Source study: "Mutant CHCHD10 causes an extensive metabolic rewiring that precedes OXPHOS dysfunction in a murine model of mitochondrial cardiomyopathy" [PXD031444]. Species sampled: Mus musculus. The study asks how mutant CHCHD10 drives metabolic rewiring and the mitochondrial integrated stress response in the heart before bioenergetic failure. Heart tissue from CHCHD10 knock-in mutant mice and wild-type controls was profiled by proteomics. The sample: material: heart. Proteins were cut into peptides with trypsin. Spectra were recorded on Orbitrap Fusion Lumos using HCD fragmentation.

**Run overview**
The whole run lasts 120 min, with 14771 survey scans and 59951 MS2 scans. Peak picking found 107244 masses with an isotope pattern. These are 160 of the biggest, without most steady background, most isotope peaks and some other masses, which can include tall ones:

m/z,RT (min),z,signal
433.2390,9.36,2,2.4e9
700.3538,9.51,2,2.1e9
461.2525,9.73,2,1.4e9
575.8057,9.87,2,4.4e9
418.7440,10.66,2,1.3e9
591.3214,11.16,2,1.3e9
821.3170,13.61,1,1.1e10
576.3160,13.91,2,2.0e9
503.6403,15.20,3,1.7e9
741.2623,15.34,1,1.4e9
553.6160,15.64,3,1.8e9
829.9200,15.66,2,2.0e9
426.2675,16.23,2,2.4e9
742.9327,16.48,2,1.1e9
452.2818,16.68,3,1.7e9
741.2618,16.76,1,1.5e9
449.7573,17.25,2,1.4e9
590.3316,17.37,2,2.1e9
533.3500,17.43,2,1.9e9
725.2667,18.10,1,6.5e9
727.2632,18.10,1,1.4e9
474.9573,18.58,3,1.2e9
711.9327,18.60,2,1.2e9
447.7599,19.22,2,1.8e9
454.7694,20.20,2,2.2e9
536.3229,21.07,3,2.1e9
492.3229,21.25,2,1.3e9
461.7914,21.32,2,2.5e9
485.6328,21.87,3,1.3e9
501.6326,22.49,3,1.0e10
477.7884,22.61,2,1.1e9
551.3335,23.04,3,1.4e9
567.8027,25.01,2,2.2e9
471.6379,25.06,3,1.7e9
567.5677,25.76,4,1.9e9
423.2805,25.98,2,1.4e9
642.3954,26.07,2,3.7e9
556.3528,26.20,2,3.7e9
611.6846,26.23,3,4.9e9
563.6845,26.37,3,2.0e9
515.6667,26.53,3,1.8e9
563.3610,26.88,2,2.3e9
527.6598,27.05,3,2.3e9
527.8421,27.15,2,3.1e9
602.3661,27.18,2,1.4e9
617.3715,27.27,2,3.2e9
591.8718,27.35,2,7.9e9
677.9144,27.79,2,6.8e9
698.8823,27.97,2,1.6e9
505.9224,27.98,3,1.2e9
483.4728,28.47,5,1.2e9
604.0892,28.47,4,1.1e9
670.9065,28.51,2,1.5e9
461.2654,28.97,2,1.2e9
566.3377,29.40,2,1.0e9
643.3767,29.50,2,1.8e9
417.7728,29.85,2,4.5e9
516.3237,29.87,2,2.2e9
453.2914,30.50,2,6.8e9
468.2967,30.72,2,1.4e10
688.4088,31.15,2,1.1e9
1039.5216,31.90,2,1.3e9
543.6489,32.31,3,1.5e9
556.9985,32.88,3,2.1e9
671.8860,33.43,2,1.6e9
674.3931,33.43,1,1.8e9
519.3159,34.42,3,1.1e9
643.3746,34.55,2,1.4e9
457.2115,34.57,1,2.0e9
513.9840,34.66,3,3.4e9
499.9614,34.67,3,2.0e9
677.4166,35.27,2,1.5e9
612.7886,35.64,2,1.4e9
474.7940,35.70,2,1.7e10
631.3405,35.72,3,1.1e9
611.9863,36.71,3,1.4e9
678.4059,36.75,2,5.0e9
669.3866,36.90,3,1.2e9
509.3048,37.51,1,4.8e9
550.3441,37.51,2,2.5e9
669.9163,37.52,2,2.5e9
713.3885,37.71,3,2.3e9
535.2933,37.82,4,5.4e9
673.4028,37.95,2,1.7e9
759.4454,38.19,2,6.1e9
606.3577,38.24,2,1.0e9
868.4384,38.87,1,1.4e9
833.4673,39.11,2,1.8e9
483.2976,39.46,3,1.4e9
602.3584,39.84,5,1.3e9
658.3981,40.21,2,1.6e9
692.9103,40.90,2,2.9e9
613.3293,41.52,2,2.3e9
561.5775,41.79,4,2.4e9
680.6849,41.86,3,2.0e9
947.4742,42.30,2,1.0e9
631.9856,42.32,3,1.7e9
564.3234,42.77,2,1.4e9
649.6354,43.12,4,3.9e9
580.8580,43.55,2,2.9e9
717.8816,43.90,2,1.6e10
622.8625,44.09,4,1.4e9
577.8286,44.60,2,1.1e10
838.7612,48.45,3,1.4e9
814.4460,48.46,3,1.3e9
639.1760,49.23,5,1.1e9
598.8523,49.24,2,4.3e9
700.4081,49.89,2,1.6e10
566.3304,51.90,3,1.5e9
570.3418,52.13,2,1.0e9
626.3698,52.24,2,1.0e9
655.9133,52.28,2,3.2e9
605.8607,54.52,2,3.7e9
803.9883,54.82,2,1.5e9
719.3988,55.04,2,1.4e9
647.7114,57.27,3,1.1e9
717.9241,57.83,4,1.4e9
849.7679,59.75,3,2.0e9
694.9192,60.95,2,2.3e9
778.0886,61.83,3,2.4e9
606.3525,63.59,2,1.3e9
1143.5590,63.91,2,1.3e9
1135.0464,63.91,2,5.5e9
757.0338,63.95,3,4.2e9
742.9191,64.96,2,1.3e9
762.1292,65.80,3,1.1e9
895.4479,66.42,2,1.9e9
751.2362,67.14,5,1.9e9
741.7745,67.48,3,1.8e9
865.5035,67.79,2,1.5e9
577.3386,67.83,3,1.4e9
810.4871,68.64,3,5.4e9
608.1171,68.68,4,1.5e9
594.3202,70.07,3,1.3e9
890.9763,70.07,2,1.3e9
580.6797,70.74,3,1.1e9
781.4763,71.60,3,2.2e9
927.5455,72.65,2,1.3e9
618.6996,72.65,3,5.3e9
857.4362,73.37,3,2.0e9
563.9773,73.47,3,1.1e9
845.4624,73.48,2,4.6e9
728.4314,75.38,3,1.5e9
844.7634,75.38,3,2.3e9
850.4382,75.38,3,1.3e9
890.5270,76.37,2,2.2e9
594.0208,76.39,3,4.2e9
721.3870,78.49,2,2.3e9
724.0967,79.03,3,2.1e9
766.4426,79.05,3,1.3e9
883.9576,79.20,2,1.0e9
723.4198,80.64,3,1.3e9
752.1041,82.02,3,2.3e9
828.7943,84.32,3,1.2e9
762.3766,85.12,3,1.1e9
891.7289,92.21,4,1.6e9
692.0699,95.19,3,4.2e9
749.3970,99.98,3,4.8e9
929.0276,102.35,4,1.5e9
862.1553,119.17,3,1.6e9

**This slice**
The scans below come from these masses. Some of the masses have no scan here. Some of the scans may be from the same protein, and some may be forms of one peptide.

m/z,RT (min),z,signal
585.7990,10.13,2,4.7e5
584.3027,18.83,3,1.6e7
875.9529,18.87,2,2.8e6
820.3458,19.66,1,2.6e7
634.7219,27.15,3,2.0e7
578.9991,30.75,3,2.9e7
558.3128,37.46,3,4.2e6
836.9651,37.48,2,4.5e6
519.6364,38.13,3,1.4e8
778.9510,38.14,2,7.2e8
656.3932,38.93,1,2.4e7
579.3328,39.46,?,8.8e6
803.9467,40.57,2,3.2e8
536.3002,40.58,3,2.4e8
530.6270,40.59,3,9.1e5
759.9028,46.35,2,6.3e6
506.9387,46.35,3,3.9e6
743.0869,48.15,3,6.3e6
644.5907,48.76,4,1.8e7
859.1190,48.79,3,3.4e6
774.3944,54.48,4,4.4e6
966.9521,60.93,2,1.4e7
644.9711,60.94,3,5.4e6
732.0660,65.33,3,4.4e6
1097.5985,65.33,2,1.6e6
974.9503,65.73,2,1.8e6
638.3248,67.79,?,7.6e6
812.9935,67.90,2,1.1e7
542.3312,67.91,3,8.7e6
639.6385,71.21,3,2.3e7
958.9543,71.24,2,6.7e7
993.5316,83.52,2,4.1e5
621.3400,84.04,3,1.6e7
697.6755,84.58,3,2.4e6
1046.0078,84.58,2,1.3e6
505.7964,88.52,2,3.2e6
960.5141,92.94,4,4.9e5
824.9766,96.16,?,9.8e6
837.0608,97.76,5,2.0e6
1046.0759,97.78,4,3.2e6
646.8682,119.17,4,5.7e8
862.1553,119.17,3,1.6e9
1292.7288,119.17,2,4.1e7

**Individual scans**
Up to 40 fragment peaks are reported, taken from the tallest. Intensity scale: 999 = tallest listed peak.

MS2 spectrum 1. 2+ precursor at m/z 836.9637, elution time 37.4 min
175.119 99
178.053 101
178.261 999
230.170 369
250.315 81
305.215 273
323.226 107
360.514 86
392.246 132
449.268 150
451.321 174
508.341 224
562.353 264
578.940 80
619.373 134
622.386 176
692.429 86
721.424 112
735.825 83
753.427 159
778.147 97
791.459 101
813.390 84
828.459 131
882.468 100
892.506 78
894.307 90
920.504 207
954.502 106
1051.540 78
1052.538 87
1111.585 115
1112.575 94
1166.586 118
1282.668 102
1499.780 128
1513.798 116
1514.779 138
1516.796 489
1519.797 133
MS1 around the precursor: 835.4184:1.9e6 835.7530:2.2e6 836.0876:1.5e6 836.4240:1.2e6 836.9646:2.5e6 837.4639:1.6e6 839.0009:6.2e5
ID: (tmtpro)-SGLGTAEMNGK(tmtpro), 0.99
From: Influenza virus NS1A-binding protein homolog (Ivns1abp, Q920Q8)
Explained peaks: 305.215 tag ion, 392.246 b1, 449.268 b2, 451.321 y1, 508.341 y2, 562.353 b3, 619.373 b4, 622.386 y3, 753.427 y4, 791.459 b6, 828.459 precursor-NH3++, 882.468 y5, 892.506 a7, 920.504 b7, 1051.540 b8, 1052.538 b8 isotope, 1111.585 y8

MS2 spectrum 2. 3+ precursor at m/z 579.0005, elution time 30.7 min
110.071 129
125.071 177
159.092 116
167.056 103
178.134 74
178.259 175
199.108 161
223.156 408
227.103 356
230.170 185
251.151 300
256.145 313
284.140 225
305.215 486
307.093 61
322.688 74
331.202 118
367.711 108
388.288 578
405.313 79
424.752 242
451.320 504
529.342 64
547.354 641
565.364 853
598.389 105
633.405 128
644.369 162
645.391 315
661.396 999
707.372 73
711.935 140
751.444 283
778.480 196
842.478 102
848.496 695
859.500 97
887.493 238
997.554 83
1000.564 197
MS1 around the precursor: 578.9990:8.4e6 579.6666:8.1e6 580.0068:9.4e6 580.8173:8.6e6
ID: K(tmtpro)NNPEPWNK(tmtpro), 0.85; alternatively (tmtpro)-KNNPEPWNK(tmtpro), 0.05
Same sequence; the site is what is uncertain.
From: Cytochrome c oxidase subunit NDUFA4 (Ndufa4, Q62425)
Explained peaks for the leading candidate: 159.092 W immonium, 199.108 int PE-CO, 227.103 int PE, 256.145 int PW-CO, 284.140 int PW, 305.215 tag ion, 322.688 b3-NH3++, 331.202 b3++, 367.711 y3-NH3++, 405.313 a1, 424.752 y4++, 451.320 y1, 529.342 b2-H2O, 547.354 b2, 565.364 y2, 633.405 a3, 644.369 b3-NH3, 661.396 b3, 751.444 y3, 848.496 y4, 859.500 a5, 887.493 b5

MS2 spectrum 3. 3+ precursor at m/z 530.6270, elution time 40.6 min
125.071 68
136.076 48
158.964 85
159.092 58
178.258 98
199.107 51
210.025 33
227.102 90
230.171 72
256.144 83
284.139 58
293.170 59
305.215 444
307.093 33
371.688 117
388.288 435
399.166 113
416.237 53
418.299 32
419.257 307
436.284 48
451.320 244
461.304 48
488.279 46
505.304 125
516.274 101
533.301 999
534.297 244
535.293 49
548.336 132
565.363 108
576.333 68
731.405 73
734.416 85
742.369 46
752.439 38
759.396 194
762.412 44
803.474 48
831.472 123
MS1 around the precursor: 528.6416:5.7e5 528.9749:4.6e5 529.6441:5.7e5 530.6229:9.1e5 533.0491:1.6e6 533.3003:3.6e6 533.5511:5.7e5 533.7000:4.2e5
ID: (tmtpro)-NNPEPWN(-nh3)K(tmtpro), 0.70
From: Cytochrome c oxidase subunit NDUFA4 (Ndufa4, Q62425), if the peptide is right
Explained peaks: 159.092 W immonium, 199.107 int PE-CO, 227.102 int PE, 256.144 int PW-CO, 284.139 int PW, 305.215 tag ion, 416.237 y4++, 419.257 b1, 451.320 y1, 505.304 a2, 516.274 b2-NH3, 533.301 b2, 548.336 y2, 731.405 a4, 734.416 y3, 742.369 b4-NH3, 759.396 b4, 831.472 y4

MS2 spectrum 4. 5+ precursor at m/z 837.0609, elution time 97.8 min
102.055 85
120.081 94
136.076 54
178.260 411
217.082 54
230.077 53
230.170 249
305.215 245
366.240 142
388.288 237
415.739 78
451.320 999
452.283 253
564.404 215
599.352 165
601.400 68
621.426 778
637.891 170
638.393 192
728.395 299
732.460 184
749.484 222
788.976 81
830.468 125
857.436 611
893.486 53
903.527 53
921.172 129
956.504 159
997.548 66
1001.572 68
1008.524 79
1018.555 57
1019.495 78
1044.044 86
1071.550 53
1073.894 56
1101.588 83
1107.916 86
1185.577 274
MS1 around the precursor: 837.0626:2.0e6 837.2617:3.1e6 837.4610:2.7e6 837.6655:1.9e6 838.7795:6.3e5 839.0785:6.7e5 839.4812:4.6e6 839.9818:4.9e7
ID: (tmtpro)-FFEEVNDPAK(tmtpro)NDALEK(tmtpro)VEDDTLQGLK(tmtpro), 0.90
From: Very long-chain specific acyl-CoA dehydrogenase, mitochondrial (Acadvl, P50544)
Explained peaks: 102.055 E immonium, 120.081 F immonium, 217.082 int DT, 230.077 int ND, 305.215 tag ion, 451.320 y1, 452.283 b1, 564.404 y2, 599.352 b2, 601.400 int PAK(tmtpro), 621.426 y3, 728.395 b3, 732.460 y4-NH3, 749.484 y4, 830.468 int PAK(tmtpro)ND, 857.436 b4, 893.486 b10++, 956.504 b5, 1185.577 b7

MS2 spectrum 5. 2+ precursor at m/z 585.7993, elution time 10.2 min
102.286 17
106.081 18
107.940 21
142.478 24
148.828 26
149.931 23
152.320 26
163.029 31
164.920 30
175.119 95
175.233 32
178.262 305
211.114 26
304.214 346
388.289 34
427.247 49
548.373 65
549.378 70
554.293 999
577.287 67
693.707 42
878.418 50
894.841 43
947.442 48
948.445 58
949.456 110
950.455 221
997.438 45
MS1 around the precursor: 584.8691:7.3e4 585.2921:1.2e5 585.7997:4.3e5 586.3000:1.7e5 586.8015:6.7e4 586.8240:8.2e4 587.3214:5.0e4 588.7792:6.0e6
ID: no confident match

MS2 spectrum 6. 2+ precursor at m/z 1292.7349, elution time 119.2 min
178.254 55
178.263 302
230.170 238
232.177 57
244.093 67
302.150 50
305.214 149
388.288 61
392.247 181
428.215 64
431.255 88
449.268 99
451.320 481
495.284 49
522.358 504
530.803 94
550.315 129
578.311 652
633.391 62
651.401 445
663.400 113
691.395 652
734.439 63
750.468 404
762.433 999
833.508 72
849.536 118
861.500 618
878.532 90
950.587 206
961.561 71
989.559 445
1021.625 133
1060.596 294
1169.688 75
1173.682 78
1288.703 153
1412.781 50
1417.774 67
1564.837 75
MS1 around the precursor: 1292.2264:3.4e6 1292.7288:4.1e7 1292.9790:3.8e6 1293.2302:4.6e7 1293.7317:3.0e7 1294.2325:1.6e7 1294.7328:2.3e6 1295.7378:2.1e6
ID: (tmtpro)-SGELAVQALDQFATVVEAK(tmtpro), 0.99
From: Very long-chain specific acyl-CoA dehydrogenase, mitochondrial (Acadvl, P50544)
Explained peaks: 244.093 int DQ, 305.214 tag ion, 392.247 b1, 428.215 int QALD, 431.255 b2-H2O, 449.268 b2, 451.320 y1, 522.358 y2, 550.315 a3, 578.311 b3, 633.391 y3-H2O, 651.401 y3, 663.400 a4, 691.395 b4, 734.439 a5, 750.468 y4, 762.433 b5, 833.508 a6, 849.536 y5, 861.500 b6, 950.587 y6, 961.561 a7, 989.559 b7, 1021.625 y7, 1060.596 b8, 1173.682 b9, 1288.703 b10

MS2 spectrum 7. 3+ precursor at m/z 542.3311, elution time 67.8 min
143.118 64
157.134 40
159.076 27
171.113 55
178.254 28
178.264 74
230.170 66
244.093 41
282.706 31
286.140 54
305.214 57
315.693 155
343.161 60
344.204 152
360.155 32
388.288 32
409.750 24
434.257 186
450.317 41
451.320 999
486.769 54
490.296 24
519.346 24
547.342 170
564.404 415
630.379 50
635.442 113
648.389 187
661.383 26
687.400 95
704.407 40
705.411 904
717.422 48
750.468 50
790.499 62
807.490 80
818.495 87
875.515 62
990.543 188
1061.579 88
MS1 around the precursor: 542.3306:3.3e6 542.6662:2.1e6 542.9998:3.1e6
ID: (tmtpro)-ELTGLGN(deam)ALK(tmtpro), 0.99
From: Very long-chain specific acyl-CoA dehydrogenase, mitochondrial (Acadvl, P50544)
Explained peaks: 143.118 int GL-CO, 159.076 int TG, 171.113 int GL, 244.093 int GN(deam)A, 282.706 y2++, 286.140 int LGN(deam), 305.214 tag ion, 343.161 int GLGN(deam), 434.257 b1, 451.320 y1, 519.346 a2, 547.342 b2, 564.404 y2, 630.379 b3-H2O, 635.442 y3, 648.389 b3, 687.400 b4-H2O, 705.411 b4, 750.468 y4, 790.499 a5, 807.490 y5, 818.495 b5, 875.515 b6, 990.543 b7, 1061.579 b8

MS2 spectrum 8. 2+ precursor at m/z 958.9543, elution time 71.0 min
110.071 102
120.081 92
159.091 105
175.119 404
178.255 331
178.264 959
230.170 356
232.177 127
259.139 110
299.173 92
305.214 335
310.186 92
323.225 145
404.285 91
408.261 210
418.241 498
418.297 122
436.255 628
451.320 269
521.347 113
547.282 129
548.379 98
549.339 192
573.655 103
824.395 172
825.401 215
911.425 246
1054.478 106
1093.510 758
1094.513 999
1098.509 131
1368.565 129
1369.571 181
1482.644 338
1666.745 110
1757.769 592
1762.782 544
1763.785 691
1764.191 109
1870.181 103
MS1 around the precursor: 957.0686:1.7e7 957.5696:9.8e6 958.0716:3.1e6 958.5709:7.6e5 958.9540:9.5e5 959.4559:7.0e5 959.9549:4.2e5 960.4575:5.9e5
ID: (tmtpro)-MLC(cam)DSWC(cam)IEAATR, 0.99
From: Very long-chain specific acyl-CoA dehydrogenase, mitochondrial (Acadvl, P50544)
Explained peaks: 159.091 W immonium, 175.119 y1, 259.139 y2-NH3, 305.214 tag ion, 408.261 a1, 418.241 y4, 436.255 b1, 521.347 a2, 547.282 y5, 549.339 b2, 824.395 b4, 911.425 b5, 1093.510 y9, 1094.513 y9 isotope, 1368.565 y11, 1369.571 y11 isotope

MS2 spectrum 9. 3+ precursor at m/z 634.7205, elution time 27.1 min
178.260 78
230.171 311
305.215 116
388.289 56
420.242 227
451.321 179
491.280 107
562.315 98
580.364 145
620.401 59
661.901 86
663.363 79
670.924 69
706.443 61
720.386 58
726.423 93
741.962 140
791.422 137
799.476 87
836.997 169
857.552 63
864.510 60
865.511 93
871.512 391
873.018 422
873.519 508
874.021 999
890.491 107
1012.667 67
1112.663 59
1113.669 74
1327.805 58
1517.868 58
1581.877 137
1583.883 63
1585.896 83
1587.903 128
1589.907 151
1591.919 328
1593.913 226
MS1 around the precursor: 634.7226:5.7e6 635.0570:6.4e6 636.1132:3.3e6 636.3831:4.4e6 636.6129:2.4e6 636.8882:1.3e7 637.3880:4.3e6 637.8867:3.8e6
ID: (tmtpro)-DAATGAVK(tmtpro)EK(tmtpro), 0.99
From: Very long-chain specific acyl-CoA dehydrogenase, mitochondrial (Acadvl, P50544)
Explained peaks: 305.215 tag ion, 420.242 b1, 451.321 y1, 491.280 b2, 562.315 b3, 580.364 y2, 620.401 y6++, 661.901 b8++, 663.363 b4, 670.924 y7++, 706.443 y8++, 720.386 b5, 726.423 b9++, 741.962 y9++, 791.422 b6, 890.491 b7, 1012.667 y3

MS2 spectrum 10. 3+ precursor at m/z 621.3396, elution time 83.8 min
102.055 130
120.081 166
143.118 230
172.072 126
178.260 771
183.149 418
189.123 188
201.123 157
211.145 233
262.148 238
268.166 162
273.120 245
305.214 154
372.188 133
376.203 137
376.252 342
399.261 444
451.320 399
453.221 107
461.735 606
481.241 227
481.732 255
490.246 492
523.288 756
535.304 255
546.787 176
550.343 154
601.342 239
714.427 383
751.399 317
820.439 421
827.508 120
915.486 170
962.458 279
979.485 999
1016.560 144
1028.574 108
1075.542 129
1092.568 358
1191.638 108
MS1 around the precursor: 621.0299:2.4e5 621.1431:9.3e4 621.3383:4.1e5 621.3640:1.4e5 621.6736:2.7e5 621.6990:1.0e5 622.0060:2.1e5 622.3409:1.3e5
ID: (tmtpro)-AM(ox)VENGGLVTGNPLGI, 0.99
From: Very long-chain specific acyl-CoA dehydrogenase, mitochondrial (Acadvl, P50544)
Explained peaks: 102.055 E immonium, 189.123 y2, 268.166 int PLG, 273.120 int TGN, 305.214 tag ion, 372.188 int VTGN, 376.252 b1, 399.261 y4, 523.288 b2, 751.399 b4, 915.486 b7-CH4SO, 962.458 b7-NH3, 979.485 b7, 1028.574 b8-CH4SO, 1075.542 b8-NH3, 1092.568 b8, 1191.638 b9
Likely interfering peptide: (tmtpro)-ETIGDLTILNAQLR, charge 3, m/z 621.03; its peaks: 535.304 b2, 601.342 y5, 714.427 y6, 820.439 b5, 827.508 y7

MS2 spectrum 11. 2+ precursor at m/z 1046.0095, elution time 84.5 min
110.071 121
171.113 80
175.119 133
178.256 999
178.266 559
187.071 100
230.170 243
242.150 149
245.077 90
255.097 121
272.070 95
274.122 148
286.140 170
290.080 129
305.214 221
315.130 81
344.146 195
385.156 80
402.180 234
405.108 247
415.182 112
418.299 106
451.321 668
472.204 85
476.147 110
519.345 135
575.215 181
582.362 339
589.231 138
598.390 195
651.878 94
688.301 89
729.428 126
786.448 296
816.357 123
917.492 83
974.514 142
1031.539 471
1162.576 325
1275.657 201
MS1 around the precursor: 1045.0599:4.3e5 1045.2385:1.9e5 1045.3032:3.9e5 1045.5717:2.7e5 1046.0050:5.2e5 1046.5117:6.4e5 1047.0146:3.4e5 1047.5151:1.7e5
ID: VADEC(cam)IQIMGGMGFMK(tmtpro), 0.99
From: Very long-chain specific acyl-CoA dehydrogenase, mitochondrial (Acadvl, P50544)
Explained peaks: 171.113 b2, 187.071 int AD, 242.150 int IQ, 245.077 int DE, 272.070 int EC(cam)-H2O, 274.122 int C(cam)I, 286.140 b3, 290.080 int EC(cam), 305.214 tag ion, 402.180 int C(cam)IQ, 405.108 int DEC(cam), 415.182 b4, 451.321 y1, 476.147 int ADEC(cam), 575.215 b5, 582.362 y2, 688.301 b6, 729.428 y3, 786.448 y4, 816.357 b7, 917.492 y5, 974.514 y6, 1031.539 y7, 1162.576 y8, 1275.657 y9

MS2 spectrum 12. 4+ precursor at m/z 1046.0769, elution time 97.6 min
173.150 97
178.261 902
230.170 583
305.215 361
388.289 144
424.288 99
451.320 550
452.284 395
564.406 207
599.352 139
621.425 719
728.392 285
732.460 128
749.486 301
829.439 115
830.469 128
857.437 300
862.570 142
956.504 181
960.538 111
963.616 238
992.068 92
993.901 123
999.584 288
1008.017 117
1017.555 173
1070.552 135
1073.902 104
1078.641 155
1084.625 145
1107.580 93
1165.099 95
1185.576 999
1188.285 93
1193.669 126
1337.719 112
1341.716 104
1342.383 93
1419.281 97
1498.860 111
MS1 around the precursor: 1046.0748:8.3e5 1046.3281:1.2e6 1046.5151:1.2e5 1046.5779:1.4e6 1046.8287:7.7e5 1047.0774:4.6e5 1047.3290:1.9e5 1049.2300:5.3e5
The same neutral mass as scan 4, at another charge and at about the same time. The peaks in common include that scan's b3, b4, b5, b7, y1, y2, y3 and y4.
ID: (tmtpro)-FFEEVNDPAK(tmtpro)NDALEK(tmtpro)VEDDTLQGLK(tmtpro), 0.99
From: Very long-chain specific acyl-CoA dehydrogenase, mitochondrial (Acadvl, P50544)
Explained peaks: 305.215 tag ion, 424.288 a1, 451.320 y1, 452.284 b1, 564.406 y2, 599.352 b2, 621.425 y3, 728.392 b3, 732.460 y4-NH3, 749.486 y4, 829.439 a4, 830.469 int PAK(tmtpro)ND, 857.437 b4, 862.570 y5, 956.504 b5, 963.616 y6, 992.068 y12++, 999.584 y19+++, 1008.017 b12++, 1070.552 b6, 1078.641 y7, 1185.576 b7, 1193.669 y8, 1498.860 y19++

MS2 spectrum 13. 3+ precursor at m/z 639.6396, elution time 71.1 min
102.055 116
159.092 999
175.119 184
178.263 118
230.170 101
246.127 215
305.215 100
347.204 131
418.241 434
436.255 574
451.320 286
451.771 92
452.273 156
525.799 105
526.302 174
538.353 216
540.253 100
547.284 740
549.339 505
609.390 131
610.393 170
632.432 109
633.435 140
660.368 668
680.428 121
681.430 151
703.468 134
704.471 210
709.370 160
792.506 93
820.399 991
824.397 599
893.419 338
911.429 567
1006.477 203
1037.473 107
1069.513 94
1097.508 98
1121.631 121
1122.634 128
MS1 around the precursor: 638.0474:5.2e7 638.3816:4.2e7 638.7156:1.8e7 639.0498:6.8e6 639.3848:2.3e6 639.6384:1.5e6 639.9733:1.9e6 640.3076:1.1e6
The same neutral mass as scan 8, in a different charge state and at about the same time. The peaks in common include that scan's b1, b2, b4, b5, y1, y4 and y5.
ID: (tmtpro)-MLC(cam)DSWC(cam)IEAATR, 0.99
From: Very long-chain specific acyl-CoA dehydrogenase, mitochondrial (Acadvl, P50544)
Explained peaks: 102.055 E immonium, 159.092 W immonium, 175.119 y1, 305.215 tag ion, 347.204 y3, 418.241 y4, 436.255 b1, 547.284 y5, 549.339 b2, 660.368 y6, 709.370 b3, 820.399 y7, 824.397 b4, 893.419 b5-H2O, 911.429 b5, 1006.477 y8, 1069.513 a6, 1097.508 b6
Likely interfering peptide: (tmtpro)-TLLASEEAIAASK(tmtpro), charge 3, m/z 638.05; its peaks: 451.320 y1, 538.353 y2, 609.390 y3, 632.432 b3, 680.428 y4, 703.468 b4, 1122.634 y8

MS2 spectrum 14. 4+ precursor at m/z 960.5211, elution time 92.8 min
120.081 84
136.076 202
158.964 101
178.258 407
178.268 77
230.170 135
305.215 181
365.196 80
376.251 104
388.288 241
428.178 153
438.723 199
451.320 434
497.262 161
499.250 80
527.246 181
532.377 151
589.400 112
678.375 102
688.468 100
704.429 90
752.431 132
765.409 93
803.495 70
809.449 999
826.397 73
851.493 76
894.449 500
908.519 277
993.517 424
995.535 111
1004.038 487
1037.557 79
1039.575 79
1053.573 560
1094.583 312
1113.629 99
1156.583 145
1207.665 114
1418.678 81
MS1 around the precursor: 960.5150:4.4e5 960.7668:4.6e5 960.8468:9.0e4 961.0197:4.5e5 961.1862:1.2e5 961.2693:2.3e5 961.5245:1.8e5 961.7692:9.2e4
ID: (tmtpro)-ASNTSEVYFDGVK(tmtpro)VPSENVLGEVGD(-h2o)GFK(tmtpro), 0.85
From: Very long-chain specific acyl-CoA dehydrogenase, mitochondrial (Acadvl, P50544)
Explained peaks: 120.081 F immonium, 136.076 Y immonium, 305.215 tag ion, 376.251 b1, 428.178 int PSEN, 451.320 y1, 527.246 int PSENV, 532.377 int VK(tmtpro), 589.400 int GVK(tmtpro), 678.375 b4, 688.468 int GVK(tmtpro)V, 704.429 int DGVK(tmtpro), 752.431 y4, 765.409 b5, 809.449 y5, 894.449 b6, 908.519 y6, 993.517 b7, 1004.038 b13++, 1037.557 y7, 1053.573 b14++, 1094.583 y8, 1156.583 b8, 1207.665 y9, 1418.678 b10

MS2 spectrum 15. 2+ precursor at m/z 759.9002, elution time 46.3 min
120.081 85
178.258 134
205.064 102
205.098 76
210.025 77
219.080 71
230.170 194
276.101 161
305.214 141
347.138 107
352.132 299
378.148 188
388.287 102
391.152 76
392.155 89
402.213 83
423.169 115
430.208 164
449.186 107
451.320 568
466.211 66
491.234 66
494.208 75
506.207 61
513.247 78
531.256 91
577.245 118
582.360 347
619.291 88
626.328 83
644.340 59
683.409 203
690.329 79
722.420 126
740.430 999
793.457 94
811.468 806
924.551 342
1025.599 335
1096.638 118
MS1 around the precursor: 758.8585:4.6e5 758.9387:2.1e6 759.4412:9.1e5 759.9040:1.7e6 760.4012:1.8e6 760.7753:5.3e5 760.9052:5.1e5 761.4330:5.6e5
ID: FGM(ox)AATLAGTMK(tmtpro), 0.99
From: Very long-chain specific acyl-CoA dehydrogenase, mitochondrial (Acadvl, P50544)
Explained peaks: 120.081 F immonium, 205.064 int GM(ox), 205.098 b2, 219.080 int M(ox)A, 276.101 int GM(ox)A, 305.214 tag ion, 347.138 int GM(ox)AA, 352.132 b3, 423.169 b4, 430.208 b5-CH4SO, 451.320 y1, 466.211 a5, 494.208 b5, 531.256 b6-CH4SO, 577.245 b6-H2O, 582.360 y2, 644.340 b7-CH4SO, 683.409 y3, 690.329 b7-H2O, 722.420 y4-H2O, 740.430 y4, 793.457 y5-H2O, 811.468 y5, 924.551 y6, 1025.599 y7, 1096.638 y8

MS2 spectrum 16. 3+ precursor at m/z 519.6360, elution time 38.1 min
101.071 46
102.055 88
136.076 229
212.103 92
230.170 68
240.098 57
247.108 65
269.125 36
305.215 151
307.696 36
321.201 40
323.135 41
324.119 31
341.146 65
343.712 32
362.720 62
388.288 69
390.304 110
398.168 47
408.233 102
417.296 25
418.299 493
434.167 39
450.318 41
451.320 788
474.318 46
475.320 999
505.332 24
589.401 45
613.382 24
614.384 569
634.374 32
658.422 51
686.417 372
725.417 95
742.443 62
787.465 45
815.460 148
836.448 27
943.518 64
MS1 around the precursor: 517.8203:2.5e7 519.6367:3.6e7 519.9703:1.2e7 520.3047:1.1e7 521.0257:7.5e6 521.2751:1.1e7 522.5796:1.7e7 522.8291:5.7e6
ID: (tmtpro)-LGPNEQYK(tmtpro), 0.99
From: Cytochrome c oxidase subunit NDUFA4 (Ndufa4, Q62425)
Explained peaks: 101.071 Q immonium, 102.055 E immonium, 136.076 Y immonium, 212.103 int PN, 269.125 int GPN, 305.215 tag ion, 307.696 y2++, 323.135 int PNE-H2O, 341.146 int PNE, 390.304 a1, 398.168 int GPNE, 418.299 b1, 451.320 y1, 475.320 b2, 614.384 y2, 658.422 a4, 686.417 b4, 725.417 y3-NH3, 742.443 y3, 787.465 a5, 815.460 b5, 943.518 b6

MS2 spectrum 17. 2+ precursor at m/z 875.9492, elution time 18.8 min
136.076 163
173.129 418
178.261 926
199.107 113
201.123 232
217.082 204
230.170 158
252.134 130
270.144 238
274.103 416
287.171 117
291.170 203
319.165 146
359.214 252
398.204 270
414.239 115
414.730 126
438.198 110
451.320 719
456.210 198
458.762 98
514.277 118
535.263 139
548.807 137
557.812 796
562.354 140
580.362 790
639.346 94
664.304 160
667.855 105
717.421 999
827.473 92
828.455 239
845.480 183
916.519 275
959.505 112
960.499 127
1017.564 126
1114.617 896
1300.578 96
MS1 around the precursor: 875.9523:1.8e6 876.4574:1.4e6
ID: SLSEGYPTAQHEK(tmtpro), 0.99
From: Very long-chain specific acyl-CoA dehydrogenase, mitochondrial (Acadvl, P50544)
Explained peaks: 136.076 Y immonium, 173.129 a2, 199.107 int PT, 201.123 b2, 217.082 int SE, 270.144 b3-H2O, 274.103 int SEG, 398.204 int PTAQ, 451.320 y1, 456.210 b5-H2O, 535.263 int PTAQH, 548.807 y7-H2O++, 557.812 y7++, 562.354 y2-H2O, 580.362 y2, 639.346 y8++, 664.304 int PTAQHE, 667.855 y9++, 717.421 y3, 827.473 y4-H2O, 828.455 y4-NH3, 845.480 y4, 916.519 y5, 1017.564 y6, 1114.617 y7, 1300.578 b12

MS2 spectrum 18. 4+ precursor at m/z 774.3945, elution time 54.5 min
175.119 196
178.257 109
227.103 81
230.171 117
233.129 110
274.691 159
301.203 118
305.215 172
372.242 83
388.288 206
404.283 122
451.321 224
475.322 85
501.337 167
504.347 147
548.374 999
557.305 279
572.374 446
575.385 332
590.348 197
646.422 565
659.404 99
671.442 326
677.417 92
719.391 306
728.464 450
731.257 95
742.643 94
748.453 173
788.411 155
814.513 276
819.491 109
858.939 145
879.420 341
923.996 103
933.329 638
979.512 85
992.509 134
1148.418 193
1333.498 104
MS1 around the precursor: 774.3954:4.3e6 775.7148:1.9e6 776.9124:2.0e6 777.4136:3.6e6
ID: (tmtpro)-VADEC(cam)IQIMGGM(ox)GFM(ox)K(tmtpro)EPGVER, 0.35; alternatively (tmtpro)-VADEC(cam)IQIM(ox)GGMGFM(ox)K(tmtpro)EPGVER, 0.30; alternatively (tmtpro)-VADEC(cam)IQIM(ox)GGM(ox)GFMK(tmtpro)EPGVER, 0.25
Same sequence; the site is what is uncertain.
From: Very long-chain specific acyl-CoA dehydrogenase, mitochondrial (Acadvl, P50544)
Explained peaks for the leading candidate: 175.119 y1, 305.215 tag ion, 404.283 b1, 475.322 b2, 557.305 y5, 590.348 b3, 719.391 b4, 879.420 b5, 992.509 b6

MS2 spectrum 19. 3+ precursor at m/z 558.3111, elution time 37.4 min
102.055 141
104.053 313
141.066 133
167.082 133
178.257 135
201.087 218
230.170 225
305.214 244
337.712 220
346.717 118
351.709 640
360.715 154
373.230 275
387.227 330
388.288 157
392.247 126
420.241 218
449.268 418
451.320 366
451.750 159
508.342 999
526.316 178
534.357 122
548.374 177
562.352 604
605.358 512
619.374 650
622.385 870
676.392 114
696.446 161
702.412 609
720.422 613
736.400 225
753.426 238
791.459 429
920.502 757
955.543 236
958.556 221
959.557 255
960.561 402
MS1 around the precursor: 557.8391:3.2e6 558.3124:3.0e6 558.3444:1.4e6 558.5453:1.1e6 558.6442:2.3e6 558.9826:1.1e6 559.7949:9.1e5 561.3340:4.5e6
Same neutral mass as scan 1, at another charge and at about the same time. The peaks in common include scan 1's b3, b4, b6, b7, y1, y2, y3 and y4.
ID: (tmtpro)-SGLGTAEMNGK(tmtpro), 0.99
From: Influenza virus NS1A-binding protein homolog (Ivns1abp, Q920Q8)
Explained peaks: 102.055 E immonium, 104.053 M immonium, 201.087 int AE, 305.214 tag ion, 392.247 b1, 449.268 b2, 451.320 y1, 508.342 y2, 534.357 a3, 562.352 b3, 605.358 y3-NH3, 619.374 b4, 622.385 y3, 702.412 b5-H2O, 720.422 b5, 736.400 y4-NH3, 753.426 y4, 791.459 b6, 920.502 b7

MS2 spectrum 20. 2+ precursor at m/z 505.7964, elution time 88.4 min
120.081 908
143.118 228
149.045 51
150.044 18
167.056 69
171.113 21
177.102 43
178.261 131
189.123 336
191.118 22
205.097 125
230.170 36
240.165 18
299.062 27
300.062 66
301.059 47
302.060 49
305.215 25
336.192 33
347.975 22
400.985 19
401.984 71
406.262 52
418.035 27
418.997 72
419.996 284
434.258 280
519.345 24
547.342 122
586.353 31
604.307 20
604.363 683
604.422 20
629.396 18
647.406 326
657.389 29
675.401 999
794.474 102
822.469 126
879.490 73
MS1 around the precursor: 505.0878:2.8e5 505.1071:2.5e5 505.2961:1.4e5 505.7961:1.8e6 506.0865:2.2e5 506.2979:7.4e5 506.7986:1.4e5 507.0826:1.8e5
ID: (tmtpro)-ELGAFGL, 0.99
From: Very long-chain specific acyl-CoA dehydrogenase, mitochondrial (Acadvl, P50544) (or a close relative)
Explained peaks: 120.081 F immonium, 171.113 y2-H2O, 177.102 int FG-CO, 189.123 y2, 205.097 int FG, 305.215 tag ion, 336.192 y3, 406.262 a1, 434.258 b1, 519.345 a2, 547.342 b2, 586.353 b3-H2O, 604.363 b3, 647.406 a4, 657.389 b4-H2O, 675.401 b4, 794.474 a5, 822.469 b5, 879.490 b6

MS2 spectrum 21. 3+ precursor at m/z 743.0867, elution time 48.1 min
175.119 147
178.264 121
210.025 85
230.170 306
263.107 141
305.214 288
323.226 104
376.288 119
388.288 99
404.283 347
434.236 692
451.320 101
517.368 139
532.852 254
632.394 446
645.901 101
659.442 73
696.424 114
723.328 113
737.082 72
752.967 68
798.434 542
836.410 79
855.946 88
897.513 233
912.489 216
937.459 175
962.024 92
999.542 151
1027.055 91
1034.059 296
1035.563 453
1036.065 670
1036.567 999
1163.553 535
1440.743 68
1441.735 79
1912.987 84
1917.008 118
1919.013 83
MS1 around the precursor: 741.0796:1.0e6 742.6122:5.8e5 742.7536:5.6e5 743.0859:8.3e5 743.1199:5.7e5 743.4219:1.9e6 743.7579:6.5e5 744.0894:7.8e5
ID: (tmtpro)-VLDK(tmtpro)PETLSSDASTR, 0.99
From: Very long-chain specific acyl-CoA dehydrogenase, mitochondrial (Acadvl, P50544)
Explained peaks: 175.119 y1, 305.214 tag ion, 376.288 a1, 404.283 b1, 434.236 y4, 517.368 b2, 532.852 b4++, 632.394 b3, 645.901 b6++, 696.424 b7++, 723.328 y7, 737.082 precursor-H2O+++, 752.967 b8++, 798.434 y12++, 836.410 y8, 855.946 y13++, 897.513 b11++, 912.489 y14++, 937.459 y9, 1163.553 y11

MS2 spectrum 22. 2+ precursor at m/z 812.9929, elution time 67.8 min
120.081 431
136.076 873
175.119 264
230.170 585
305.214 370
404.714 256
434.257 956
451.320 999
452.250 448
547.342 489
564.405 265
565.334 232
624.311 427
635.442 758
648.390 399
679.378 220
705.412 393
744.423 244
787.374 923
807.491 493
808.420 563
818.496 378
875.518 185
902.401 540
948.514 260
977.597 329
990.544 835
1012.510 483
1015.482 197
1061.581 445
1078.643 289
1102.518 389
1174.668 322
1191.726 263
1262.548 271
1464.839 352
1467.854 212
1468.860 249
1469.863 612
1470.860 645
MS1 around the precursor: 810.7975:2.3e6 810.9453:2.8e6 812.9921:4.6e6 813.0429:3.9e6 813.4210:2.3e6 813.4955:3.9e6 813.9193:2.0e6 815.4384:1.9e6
Same neutral mass as scan 7, at another charge and at about the same time. Recurring here: that scan's b5, b6, b7, b8, y1, y2, y3 and y5.
ID: (tmtpro)-ELTGLGN(deam)ALK(tmtpro), 0.99
From: Very long-chain specific acyl-CoA dehydrogenase, mitochondrial (Acadvl, P50544)
Explained peaks: 305.214 tag ion, 434.257 b1, 451.320 y1, 547.342 b2, 564.405 y2, 635.442 y3, 648.390 b3, 705.412 b4, 807.491 y5, 818.496 b5, 875.518 b6, 977.597 y7, 990.544 b7, 1061.581 b8, 1078.643 y8, 1174.668 b9, 1191.726 y9

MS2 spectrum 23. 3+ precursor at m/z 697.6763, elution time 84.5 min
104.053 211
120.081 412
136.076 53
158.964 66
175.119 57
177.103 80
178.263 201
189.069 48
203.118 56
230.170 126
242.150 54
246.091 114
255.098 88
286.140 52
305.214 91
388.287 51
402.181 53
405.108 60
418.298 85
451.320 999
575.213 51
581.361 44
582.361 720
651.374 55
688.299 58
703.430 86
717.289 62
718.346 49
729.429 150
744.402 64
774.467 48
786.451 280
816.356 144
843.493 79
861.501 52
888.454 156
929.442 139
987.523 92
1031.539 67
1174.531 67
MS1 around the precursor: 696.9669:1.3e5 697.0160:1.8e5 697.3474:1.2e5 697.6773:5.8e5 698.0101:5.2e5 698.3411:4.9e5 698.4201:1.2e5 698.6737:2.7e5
The same neutral mass as scan 11, at another charge and at about the same time. Shared peaks include that scan's b5, b6, b7, y1, y2, y3, y4 and y7.
ID: VADEC(cam)IQIMGGMGFMK(tmtpro), 0.99
From: Very long-chain specific acyl-CoA dehydrogenase, mitochondrial (Acadvl, P50544)
Explained peaks: 104.053 M immonium, 120.081 F immonium, 189.069 int MG, 242.150 int IQ, 246.091 int MGG, 286.140 b3, 305.214 tag ion, 402.181 int C(cam)IQ, 405.108 int DEC(cam), 451.320 y1, 575.213 b5, 582.361 y2, 688.299 b6, 729.429 y3, 786.451 y4, 816.356 b7, 929.442 b8, 1031.539 y7, 1174.531 b11

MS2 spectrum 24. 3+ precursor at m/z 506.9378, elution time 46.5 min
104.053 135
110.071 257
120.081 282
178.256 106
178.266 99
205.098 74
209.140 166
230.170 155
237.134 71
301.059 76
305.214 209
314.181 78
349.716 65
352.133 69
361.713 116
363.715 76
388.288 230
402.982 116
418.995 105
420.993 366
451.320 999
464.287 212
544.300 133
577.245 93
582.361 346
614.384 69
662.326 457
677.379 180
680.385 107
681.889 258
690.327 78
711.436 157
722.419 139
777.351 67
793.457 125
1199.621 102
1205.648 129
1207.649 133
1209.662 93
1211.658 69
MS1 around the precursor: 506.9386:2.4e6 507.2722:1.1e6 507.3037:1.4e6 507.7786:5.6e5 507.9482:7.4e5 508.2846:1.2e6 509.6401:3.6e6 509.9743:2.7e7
Same neutral mass as scan 15, at another charge and at about the same time. Shared peaks include scan 15's b2, b3, y1 and y2.
ID: FGM(ox)AATLAGTMK(tmtpro), 0.70
From: Very long-chain specific acyl-CoA dehydrogenase, mitochondrial (Acadvl, P50544), if the peptide is right
Explained peaks: 104.053 M immonium, 120.081 F immonium, 205.098 b2, 305.214 tag ion, 352.133 b3, 361.713 y4-H2O++, 451.320 y1, 577.245 b6-H2O, 582.361 y2, 690.327 b7-H2O, 722.419 y4-H2O, 793.457 y5-H2O

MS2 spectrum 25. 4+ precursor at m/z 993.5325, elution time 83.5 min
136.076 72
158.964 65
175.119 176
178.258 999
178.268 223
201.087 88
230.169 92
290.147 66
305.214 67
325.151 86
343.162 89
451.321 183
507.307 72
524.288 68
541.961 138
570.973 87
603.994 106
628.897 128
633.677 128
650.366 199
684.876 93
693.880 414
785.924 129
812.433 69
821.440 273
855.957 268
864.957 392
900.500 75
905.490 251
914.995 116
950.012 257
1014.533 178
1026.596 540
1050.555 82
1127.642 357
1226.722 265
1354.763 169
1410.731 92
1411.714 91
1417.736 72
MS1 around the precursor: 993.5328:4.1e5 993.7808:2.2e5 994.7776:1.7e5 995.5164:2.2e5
ID: (tmtpro)-MK(tmtpro)GSASESPSASVAEATTTDVQVTPTALLQLDR with an M+1 precursor, 0.90
From: Ribosomal L1 domain-containing protein 1 (Rsl1d1, Q8BVY0)
Explained peaks: 175.119 y1, 201.087 int AE, 290.147 y2, 305.214 tag ion, 343.162 int DVQ, 650.366 b7++, 684.876 b8-H2O++, 693.880 b8++, 785.924 b10++, 812.433 b11-H2O++, 821.440 b11++, 855.957 b12-H2O++, 864.957 b12++, 905.490 b13-H2O++, 950.012 b14++, 1014.533 b15++, 1026.596 y9, 1127.642 y10, 1226.722 y11, 1354.763 y12

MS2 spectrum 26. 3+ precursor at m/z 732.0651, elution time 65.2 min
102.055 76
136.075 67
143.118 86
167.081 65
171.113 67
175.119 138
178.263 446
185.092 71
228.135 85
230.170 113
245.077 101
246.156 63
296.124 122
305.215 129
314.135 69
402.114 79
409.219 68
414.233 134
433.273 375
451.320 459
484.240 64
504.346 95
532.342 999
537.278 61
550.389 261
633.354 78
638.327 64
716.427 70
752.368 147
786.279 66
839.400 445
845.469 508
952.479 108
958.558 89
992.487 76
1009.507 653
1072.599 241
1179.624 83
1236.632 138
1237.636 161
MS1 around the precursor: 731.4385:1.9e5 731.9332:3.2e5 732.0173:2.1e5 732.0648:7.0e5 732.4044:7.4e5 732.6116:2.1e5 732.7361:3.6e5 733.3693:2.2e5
ID: (tmtpro)-QVPSELGGLGLSNTQYAR, 0.99
From: Very long-chain specific acyl-CoA dehydrogenase, mitochondrial (Acadvl, P50544)
Explained peaks: 102.055 E immonium, 136.075 Y immonium, 143.118 int LG-CO, 167.081 int PS-H2O, 171.113 int LG, 175.119 y1, 185.092 int PS, 228.135 int LGG, 246.156 y2, 296.124 int PSE-H2O, 305.215 tag ion, 314.135 int PSE, 409.219 y3, 433.273 b1, 484.240 int PSELG, 504.346 a2, 532.342 b2, 537.278 y4, 638.327 y5, 716.427 b4, 752.368 y6, 839.400 y7, 845.469 b5, 952.479 y8, 958.558 b6, 992.487 y9-NH3, 1009.507 y9, 1072.599 b8, 1236.632 y12, 1237.636 y12 isotope

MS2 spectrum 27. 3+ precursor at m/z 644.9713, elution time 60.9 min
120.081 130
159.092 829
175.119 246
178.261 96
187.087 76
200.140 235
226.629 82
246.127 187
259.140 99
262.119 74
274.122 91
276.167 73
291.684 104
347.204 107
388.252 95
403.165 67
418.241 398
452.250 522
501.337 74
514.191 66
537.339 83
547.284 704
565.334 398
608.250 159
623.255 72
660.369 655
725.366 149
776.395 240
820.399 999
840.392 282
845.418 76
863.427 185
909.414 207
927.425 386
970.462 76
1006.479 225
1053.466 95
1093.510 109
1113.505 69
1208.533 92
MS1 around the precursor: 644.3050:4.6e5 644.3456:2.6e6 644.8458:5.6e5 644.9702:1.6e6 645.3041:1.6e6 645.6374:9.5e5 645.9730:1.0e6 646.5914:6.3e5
Compared with scan 13, the neutral mass is about 16.00 Da heavier. Recurring here: scan 13's y1, y3, y4, y5, y6, y7 and y8. Shifted by that mass: that scan's b1 to 452.250, b2 to 565.334, b3 to 725.366, b4 to 840.392, b5 to 927.425.
ID: (tmtpro)-M(ox)LC(cam)DSWC(cam)IEAATR, 0.99
From: Very long-chain specific acyl-CoA dehydrogenase, mitochondrial (Acadvl, P50544)
Explained peaks: 159.092 W immonium, 175.119 y1, 246.127 int LC(cam)-CO, 259.140 y2-NH3, 274.122 int LC(cam), 276.167 y2, 347.204 y3, 403.165 int C(cam)IE, 418.241 y4, 452.250 b1, 501.337 b2-CH4SO, 537.339 a2, 547.284 y5, 565.334 b2, 660.369 y6, 725.366 b3, 776.395 b4-CH4SO, 820.399 y7, 840.392 b4, 863.427 b5-CH4SO, 909.414 b5-H2O, 927.425 b5, 1006.479 y8, 1093.510 y9, 1113.505 b6, 1208.533 y10

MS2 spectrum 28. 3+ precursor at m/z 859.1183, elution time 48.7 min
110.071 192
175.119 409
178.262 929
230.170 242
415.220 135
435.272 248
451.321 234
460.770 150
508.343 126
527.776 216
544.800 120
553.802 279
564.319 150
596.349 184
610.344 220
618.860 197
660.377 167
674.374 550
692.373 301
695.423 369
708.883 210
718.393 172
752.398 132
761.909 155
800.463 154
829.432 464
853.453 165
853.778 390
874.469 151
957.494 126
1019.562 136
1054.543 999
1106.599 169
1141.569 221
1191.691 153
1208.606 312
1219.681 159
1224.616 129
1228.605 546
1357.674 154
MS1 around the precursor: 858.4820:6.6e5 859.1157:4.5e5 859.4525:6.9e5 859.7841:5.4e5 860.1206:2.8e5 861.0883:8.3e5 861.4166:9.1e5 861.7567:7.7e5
ID: (tmtpro)-IRENMASLQSSPQHQELFR, 0.99
From: Very long-chain specific acyl-CoA dehydrogenase, mitochondrial (Acadvl, P50544)
Explained peaks: 110.071 H immonium, 175.119 y1, 415.220 y6++, 435.272 y3, 527.776 y8++, 544.800 b7-H2O++, 553.802 b7++, 564.319 y4, 610.344 b8++, 674.374 b9++, 692.373 y5, 708.883 b10-H2O++, 752.398 b11-H2O++, 800.463 b4-NH3, 829.432 y6, 957.494 y7, 1019.562 b6, 1054.543 y8, 1106.599 b7, 1141.569 y9, 1191.691 a8, 1219.681 b8, 1228.605 y10

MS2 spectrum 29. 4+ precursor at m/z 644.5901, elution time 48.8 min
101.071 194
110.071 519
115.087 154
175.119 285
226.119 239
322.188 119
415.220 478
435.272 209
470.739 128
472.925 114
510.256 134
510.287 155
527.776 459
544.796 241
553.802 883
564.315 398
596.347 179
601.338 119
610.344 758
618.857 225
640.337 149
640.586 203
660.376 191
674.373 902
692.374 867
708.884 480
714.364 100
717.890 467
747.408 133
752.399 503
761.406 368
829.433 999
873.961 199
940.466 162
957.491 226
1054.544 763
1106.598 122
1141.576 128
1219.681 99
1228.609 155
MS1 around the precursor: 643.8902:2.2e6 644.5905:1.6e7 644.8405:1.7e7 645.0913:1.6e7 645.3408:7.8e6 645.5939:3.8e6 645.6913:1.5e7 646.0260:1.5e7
Same neutral mass as scan 28, in a different charge state and at about the same time. Recurring here: scan 28's y5, y6, y6++, y7, y8, y8++, y9 and y10.
ID: (tmtpro)-IRENMASLQSSPQHQELFR, 0.99
From: Very long-chain specific acyl-CoA dehydrogenase, mitochondrial (Acadvl, P50544)
Explained peaks: 101.071 Q immonium, 110.071 H immonium, 175.119 y1, 226.119 int PQ, 322.188 y2, 415.220 y6++, 435.272 y3, 470.739 y7-NH3++, 510.287 b6++, 527.776 y8++, 544.796 b7-H2O++, 553.802 b7++, 564.315 y4, 601.338 b8-H2O++, 610.344 b8++, 640.337 precursor-NH3++++, 640.586 precursor-NH3++++ isotope, 674.373 b9++, 692.374 y5, 708.884 b10-H2O++, 714.364 b16+++, 717.890 b10++, 752.399 b11-H2O++, 761.406 b11++, 829.433 y6, 873.961 b13++, 940.466 y7-NH3, 957.491 y7, 1054.544 y8, 1106.598 b7, 1141.576 y9, 1219.681 b8, 1228.609 y10

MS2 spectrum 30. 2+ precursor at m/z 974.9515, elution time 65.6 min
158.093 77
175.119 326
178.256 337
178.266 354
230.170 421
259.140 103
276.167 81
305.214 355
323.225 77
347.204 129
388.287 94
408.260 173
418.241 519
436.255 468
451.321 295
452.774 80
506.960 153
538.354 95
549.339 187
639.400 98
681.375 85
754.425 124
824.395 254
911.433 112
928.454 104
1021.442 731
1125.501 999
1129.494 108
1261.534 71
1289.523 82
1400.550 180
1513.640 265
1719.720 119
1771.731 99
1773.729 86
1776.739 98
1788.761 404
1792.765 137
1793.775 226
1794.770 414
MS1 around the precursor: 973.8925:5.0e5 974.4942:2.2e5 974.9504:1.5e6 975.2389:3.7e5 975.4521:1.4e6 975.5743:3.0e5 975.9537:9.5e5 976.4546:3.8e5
Relative to scan 13, this peptide measures about 31.99 Da heavier. The peaks in common include scan 13's b1, b2, b4, b5, y1, y3 and y4. Moved by the same mass: scan 13's b6 to 1129.494.
ID: (tmtpro)-MLC(cam)DSW(diox)C(cam)IEAATR, 0.90
From: Very long-chain specific acyl-CoA dehydrogenase, mitochondrial (Acadvl, P50544)
Explained peaks: 158.093 y1-NH3, 175.119 y1, 259.140 y2-NH3, 276.167 y2, 305.214 tag ion, 347.204 y3, 408.260 a1, 418.241 y4, 436.255 b1, 549.339 b2, 681.375 a3, 824.395 b4, 911.433 b5, 1021.442 y8-NH3, 1125.501 y9, 1129.494 b6, 1261.534 a7, 1289.523 b7, 1400.550 y11, 1513.640 y12

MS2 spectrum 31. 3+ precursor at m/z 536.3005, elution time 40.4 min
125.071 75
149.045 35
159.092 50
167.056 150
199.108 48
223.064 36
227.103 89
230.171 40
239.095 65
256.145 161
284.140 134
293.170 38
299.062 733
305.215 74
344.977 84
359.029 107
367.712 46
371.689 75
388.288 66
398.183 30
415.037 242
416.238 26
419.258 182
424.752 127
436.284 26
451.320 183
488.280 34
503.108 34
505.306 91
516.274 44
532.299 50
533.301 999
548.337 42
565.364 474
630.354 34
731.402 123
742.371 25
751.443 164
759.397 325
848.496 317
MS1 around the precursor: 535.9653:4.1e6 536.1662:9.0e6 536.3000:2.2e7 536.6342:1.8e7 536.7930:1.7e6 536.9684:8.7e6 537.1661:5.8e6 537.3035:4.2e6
Compared with scan 2, the neutral mass is about 128.10 Da lighter. Shared peaks include scan 2's y1, y2, y3, y4 and y4++. Moved by the same mass: that scan's b2 to 419.258 (b1 here), b3 to 533.301 (b2 here), b5 to 759.397 (b4 here).
ID: (tmtpro)-NNPEPWNK(tmtpro), 0.99
From: Cytochrome c oxidase subunit NDUFA4 (Ndufa4, Q62425)
Explained peaks: 159.092 W immonium, 199.108 int PE-CO, 227.103 int PE, 256.145 int PW-CO, 284.140 int PW, 305.215 tag ion, 367.712 y3-NH3++, 398.183 int PWN, 416.238 y4-NH3++, 419.258 b1, 424.752 y4++, 451.320 y1, 505.306 a2, 516.274 b2-NH3, 533.301 b2, 548.337 y2-NH3, 565.364 y2, 630.354 b3, 731.402 a4, 742.371 b4-NH3, 751.443 y3, 759.397 b4, 848.496 y4

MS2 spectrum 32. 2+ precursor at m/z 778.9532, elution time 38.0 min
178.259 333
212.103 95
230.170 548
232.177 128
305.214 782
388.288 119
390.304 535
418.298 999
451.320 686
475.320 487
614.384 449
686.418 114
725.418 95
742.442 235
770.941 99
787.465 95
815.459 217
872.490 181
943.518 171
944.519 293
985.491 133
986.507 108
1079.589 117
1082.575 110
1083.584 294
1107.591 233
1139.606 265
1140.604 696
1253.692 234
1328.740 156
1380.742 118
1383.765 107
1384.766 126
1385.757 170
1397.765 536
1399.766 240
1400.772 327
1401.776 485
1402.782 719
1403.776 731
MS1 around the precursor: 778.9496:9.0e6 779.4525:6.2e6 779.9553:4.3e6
The same neutral mass as scan 16, at another charge and at about the same time. Shared peaks include that scan's b1, b2, b4, b5, b6, y1, y2 and y3.
ID: (tmtpro)-LGPNEQYK(tmtpro), 0.99
From: Cytochrome c oxidase subunit NDUFA4 (Ndufa4, Q62425)
Explained peaks: 305.214 tag ion, 390.304 a1, 418.298 b1, 451.320 y1, 475.320 b2, 614.384 y2, 686.418 b4, 725.418 y3-NH3, 742.442 y3, 787.465 a5, 815.459 b5, 943.518 b6, 1082.575 y6, 1139.606 y7

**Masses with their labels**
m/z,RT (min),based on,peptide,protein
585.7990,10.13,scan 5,unknown,-
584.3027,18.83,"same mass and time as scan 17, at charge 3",SLSEGYPTAQHEK(tmtpro),Acadvl
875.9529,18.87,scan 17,SLSEGYPTAQHEK(tmtpro),Acadvl
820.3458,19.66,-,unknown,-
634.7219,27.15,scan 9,(tmtpro)-DAATGAVK(tmtpro)EK(tmtpro),Acadvl
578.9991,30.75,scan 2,K(tmtpro)NNPEPWNK(tmtpro) (site uncertain),Ndufa4
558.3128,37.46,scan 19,(tmtpro)-SGLGTAEMNGK(tmtpro),Ivns1abp
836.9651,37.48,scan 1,(tmtpro)-SGLGTAEMNGK(tmtpro),Ivns1abp
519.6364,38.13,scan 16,(tmtpro)-LGPNEQYK(tmtpro),Ndufa4
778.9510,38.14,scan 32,(tmtpro)-LGPNEQYK(tmtpro),Ndufa4
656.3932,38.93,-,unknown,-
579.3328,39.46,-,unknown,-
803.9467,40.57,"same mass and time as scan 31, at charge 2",(tmtpro)-NNPEPWNK(tmtpro),Ndufa4
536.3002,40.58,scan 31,(tmtpro)-NNPEPWNK(tmtpro),Ndufa4
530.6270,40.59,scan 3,(tmtpro)-NNPEPWN(-nh3)K(tmtpro) (uncertain),"Ndufa4, if the peptide is right"
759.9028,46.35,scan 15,FGM(ox)AATLAGTMK(tmtpro),Acadvl
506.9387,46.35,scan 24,FGM(ox)AATLAGTMK(tmtpro) (uncertain),"Acadvl, if the peptide is right"
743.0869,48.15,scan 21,(tmtpro)-VLDK(tmtpro)PETLSSDASTR,Acadvl
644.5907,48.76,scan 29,(tmtpro)-IRENMASLQSSPQHQELFR,Acadvl
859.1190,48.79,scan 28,(tmtpro)-IRENMASLQSSPQHQELFR,Acadvl
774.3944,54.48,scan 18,(tmtpro)-VADEC(cam)IQIMGGM(ox)GFM(ox)K(tmtpro)EPGVER (site uncertain),Acadvl
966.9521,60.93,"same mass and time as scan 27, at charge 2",(tmtpro)-M(ox)LC(cam)DSWC(cam)IEAATR,Acadvl
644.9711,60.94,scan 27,(tmtpro)-M(ox)LC(cam)DSWC(cam)IEAATR,Acadvl
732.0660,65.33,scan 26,(tmtpro)-QVPSELGGLGLSNTQYAR,Acadvl
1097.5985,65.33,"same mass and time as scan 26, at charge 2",(tmtpro)-QVPSELGGLGLSNTQYAR,Acadvl
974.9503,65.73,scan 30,(tmtpro)-MLC(cam)DSW(diox)C(cam)IEAATR,Acadvl
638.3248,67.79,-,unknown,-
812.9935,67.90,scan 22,(tmtpro)-ELTGLGN(deam)ALK(tmtpro),Acadvl
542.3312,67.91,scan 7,(tmtpro)-ELTGLGN(deam)ALK(tmtpro),Acadvl
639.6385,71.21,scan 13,(tmtpro)-MLC(cam)DSWC(cam)IEAATR,Acadvl
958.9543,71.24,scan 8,(tmtpro)-MLC(cam)DSWC(cam)IEAATR,Acadvl
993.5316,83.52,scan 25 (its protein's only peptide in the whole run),(tmtpro)-MK(tmtpro)GSASESPSASVAEATTTDVQVTPTALLQLDR with an M+1 precursor,Rsl1d1 (rests on one peptide)
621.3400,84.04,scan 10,(tmtpro)-AM(ox)VENGGLVTGNPLGI,Acadvl
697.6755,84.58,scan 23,VADEC(cam)IQIMGGMGFMK(tmtpro),Acadvl
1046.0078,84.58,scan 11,VADEC(cam)IQIMGGMGFMK(tmtpro),Acadvl
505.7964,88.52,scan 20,(tmtpro)-ELGAFGL,Acadvl (or a close relative)
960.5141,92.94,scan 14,(tmtpro)-ASNTSEVYFDGVK(tmtpro)VPSENVLGEVGD(-h2o)GFK(tmtpro),Acadvl
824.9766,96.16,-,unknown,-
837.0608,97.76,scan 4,(tmtpro)-FFEEVNDPAK(tmtpro)NDALEK(tmtpro)VEDDTLQGLK(tmtpro),Acadvl
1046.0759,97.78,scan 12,(tmtpro)-FFEEVNDPAK(tmtpro)NDALEK(tmtpro)VEDDTLQGLK(tmtpro),Acadvl
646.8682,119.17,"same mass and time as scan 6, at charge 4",(tmtpro)-SGELAVQALDQFATVVEAK(tmtpro),Acadvl
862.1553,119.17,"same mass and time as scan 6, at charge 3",(tmtpro)-SGELAVQALDQFATVVEAK(tmtpro),Acadvl
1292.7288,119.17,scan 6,(tmtpro)-SGELAVQALDQFATVVEAK(tmtpro),Acadvl

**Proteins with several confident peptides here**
- Scans 2, 16, 31 and 32: 3 peptides of Cytochrome c oxidase subunit NDUFA4 (Ndufa4, Q62425). These scans cover residues 48-64 of its 82 residues. Scan 3 may belong here too.
- Scans 4, 6, 7, 8, 9, 10, 11, 12, 13, 14, 15, 17, 18, 20, 21, 22, 23, 26, 27, 28, 29 and 30: 15 peptides of Very long-chain specific acyl-CoA dehydrogenase, mitochondrial (Acadvl, P50544). These scans cover residues 49-63, 113-163, 270-279, 305-332, 343-354, 430-451, 484-493, 533-551, 589-633 and 641-656 of its 656 residues. 1 of the peptides could also come from a close relative. Scan 24 may belong here too.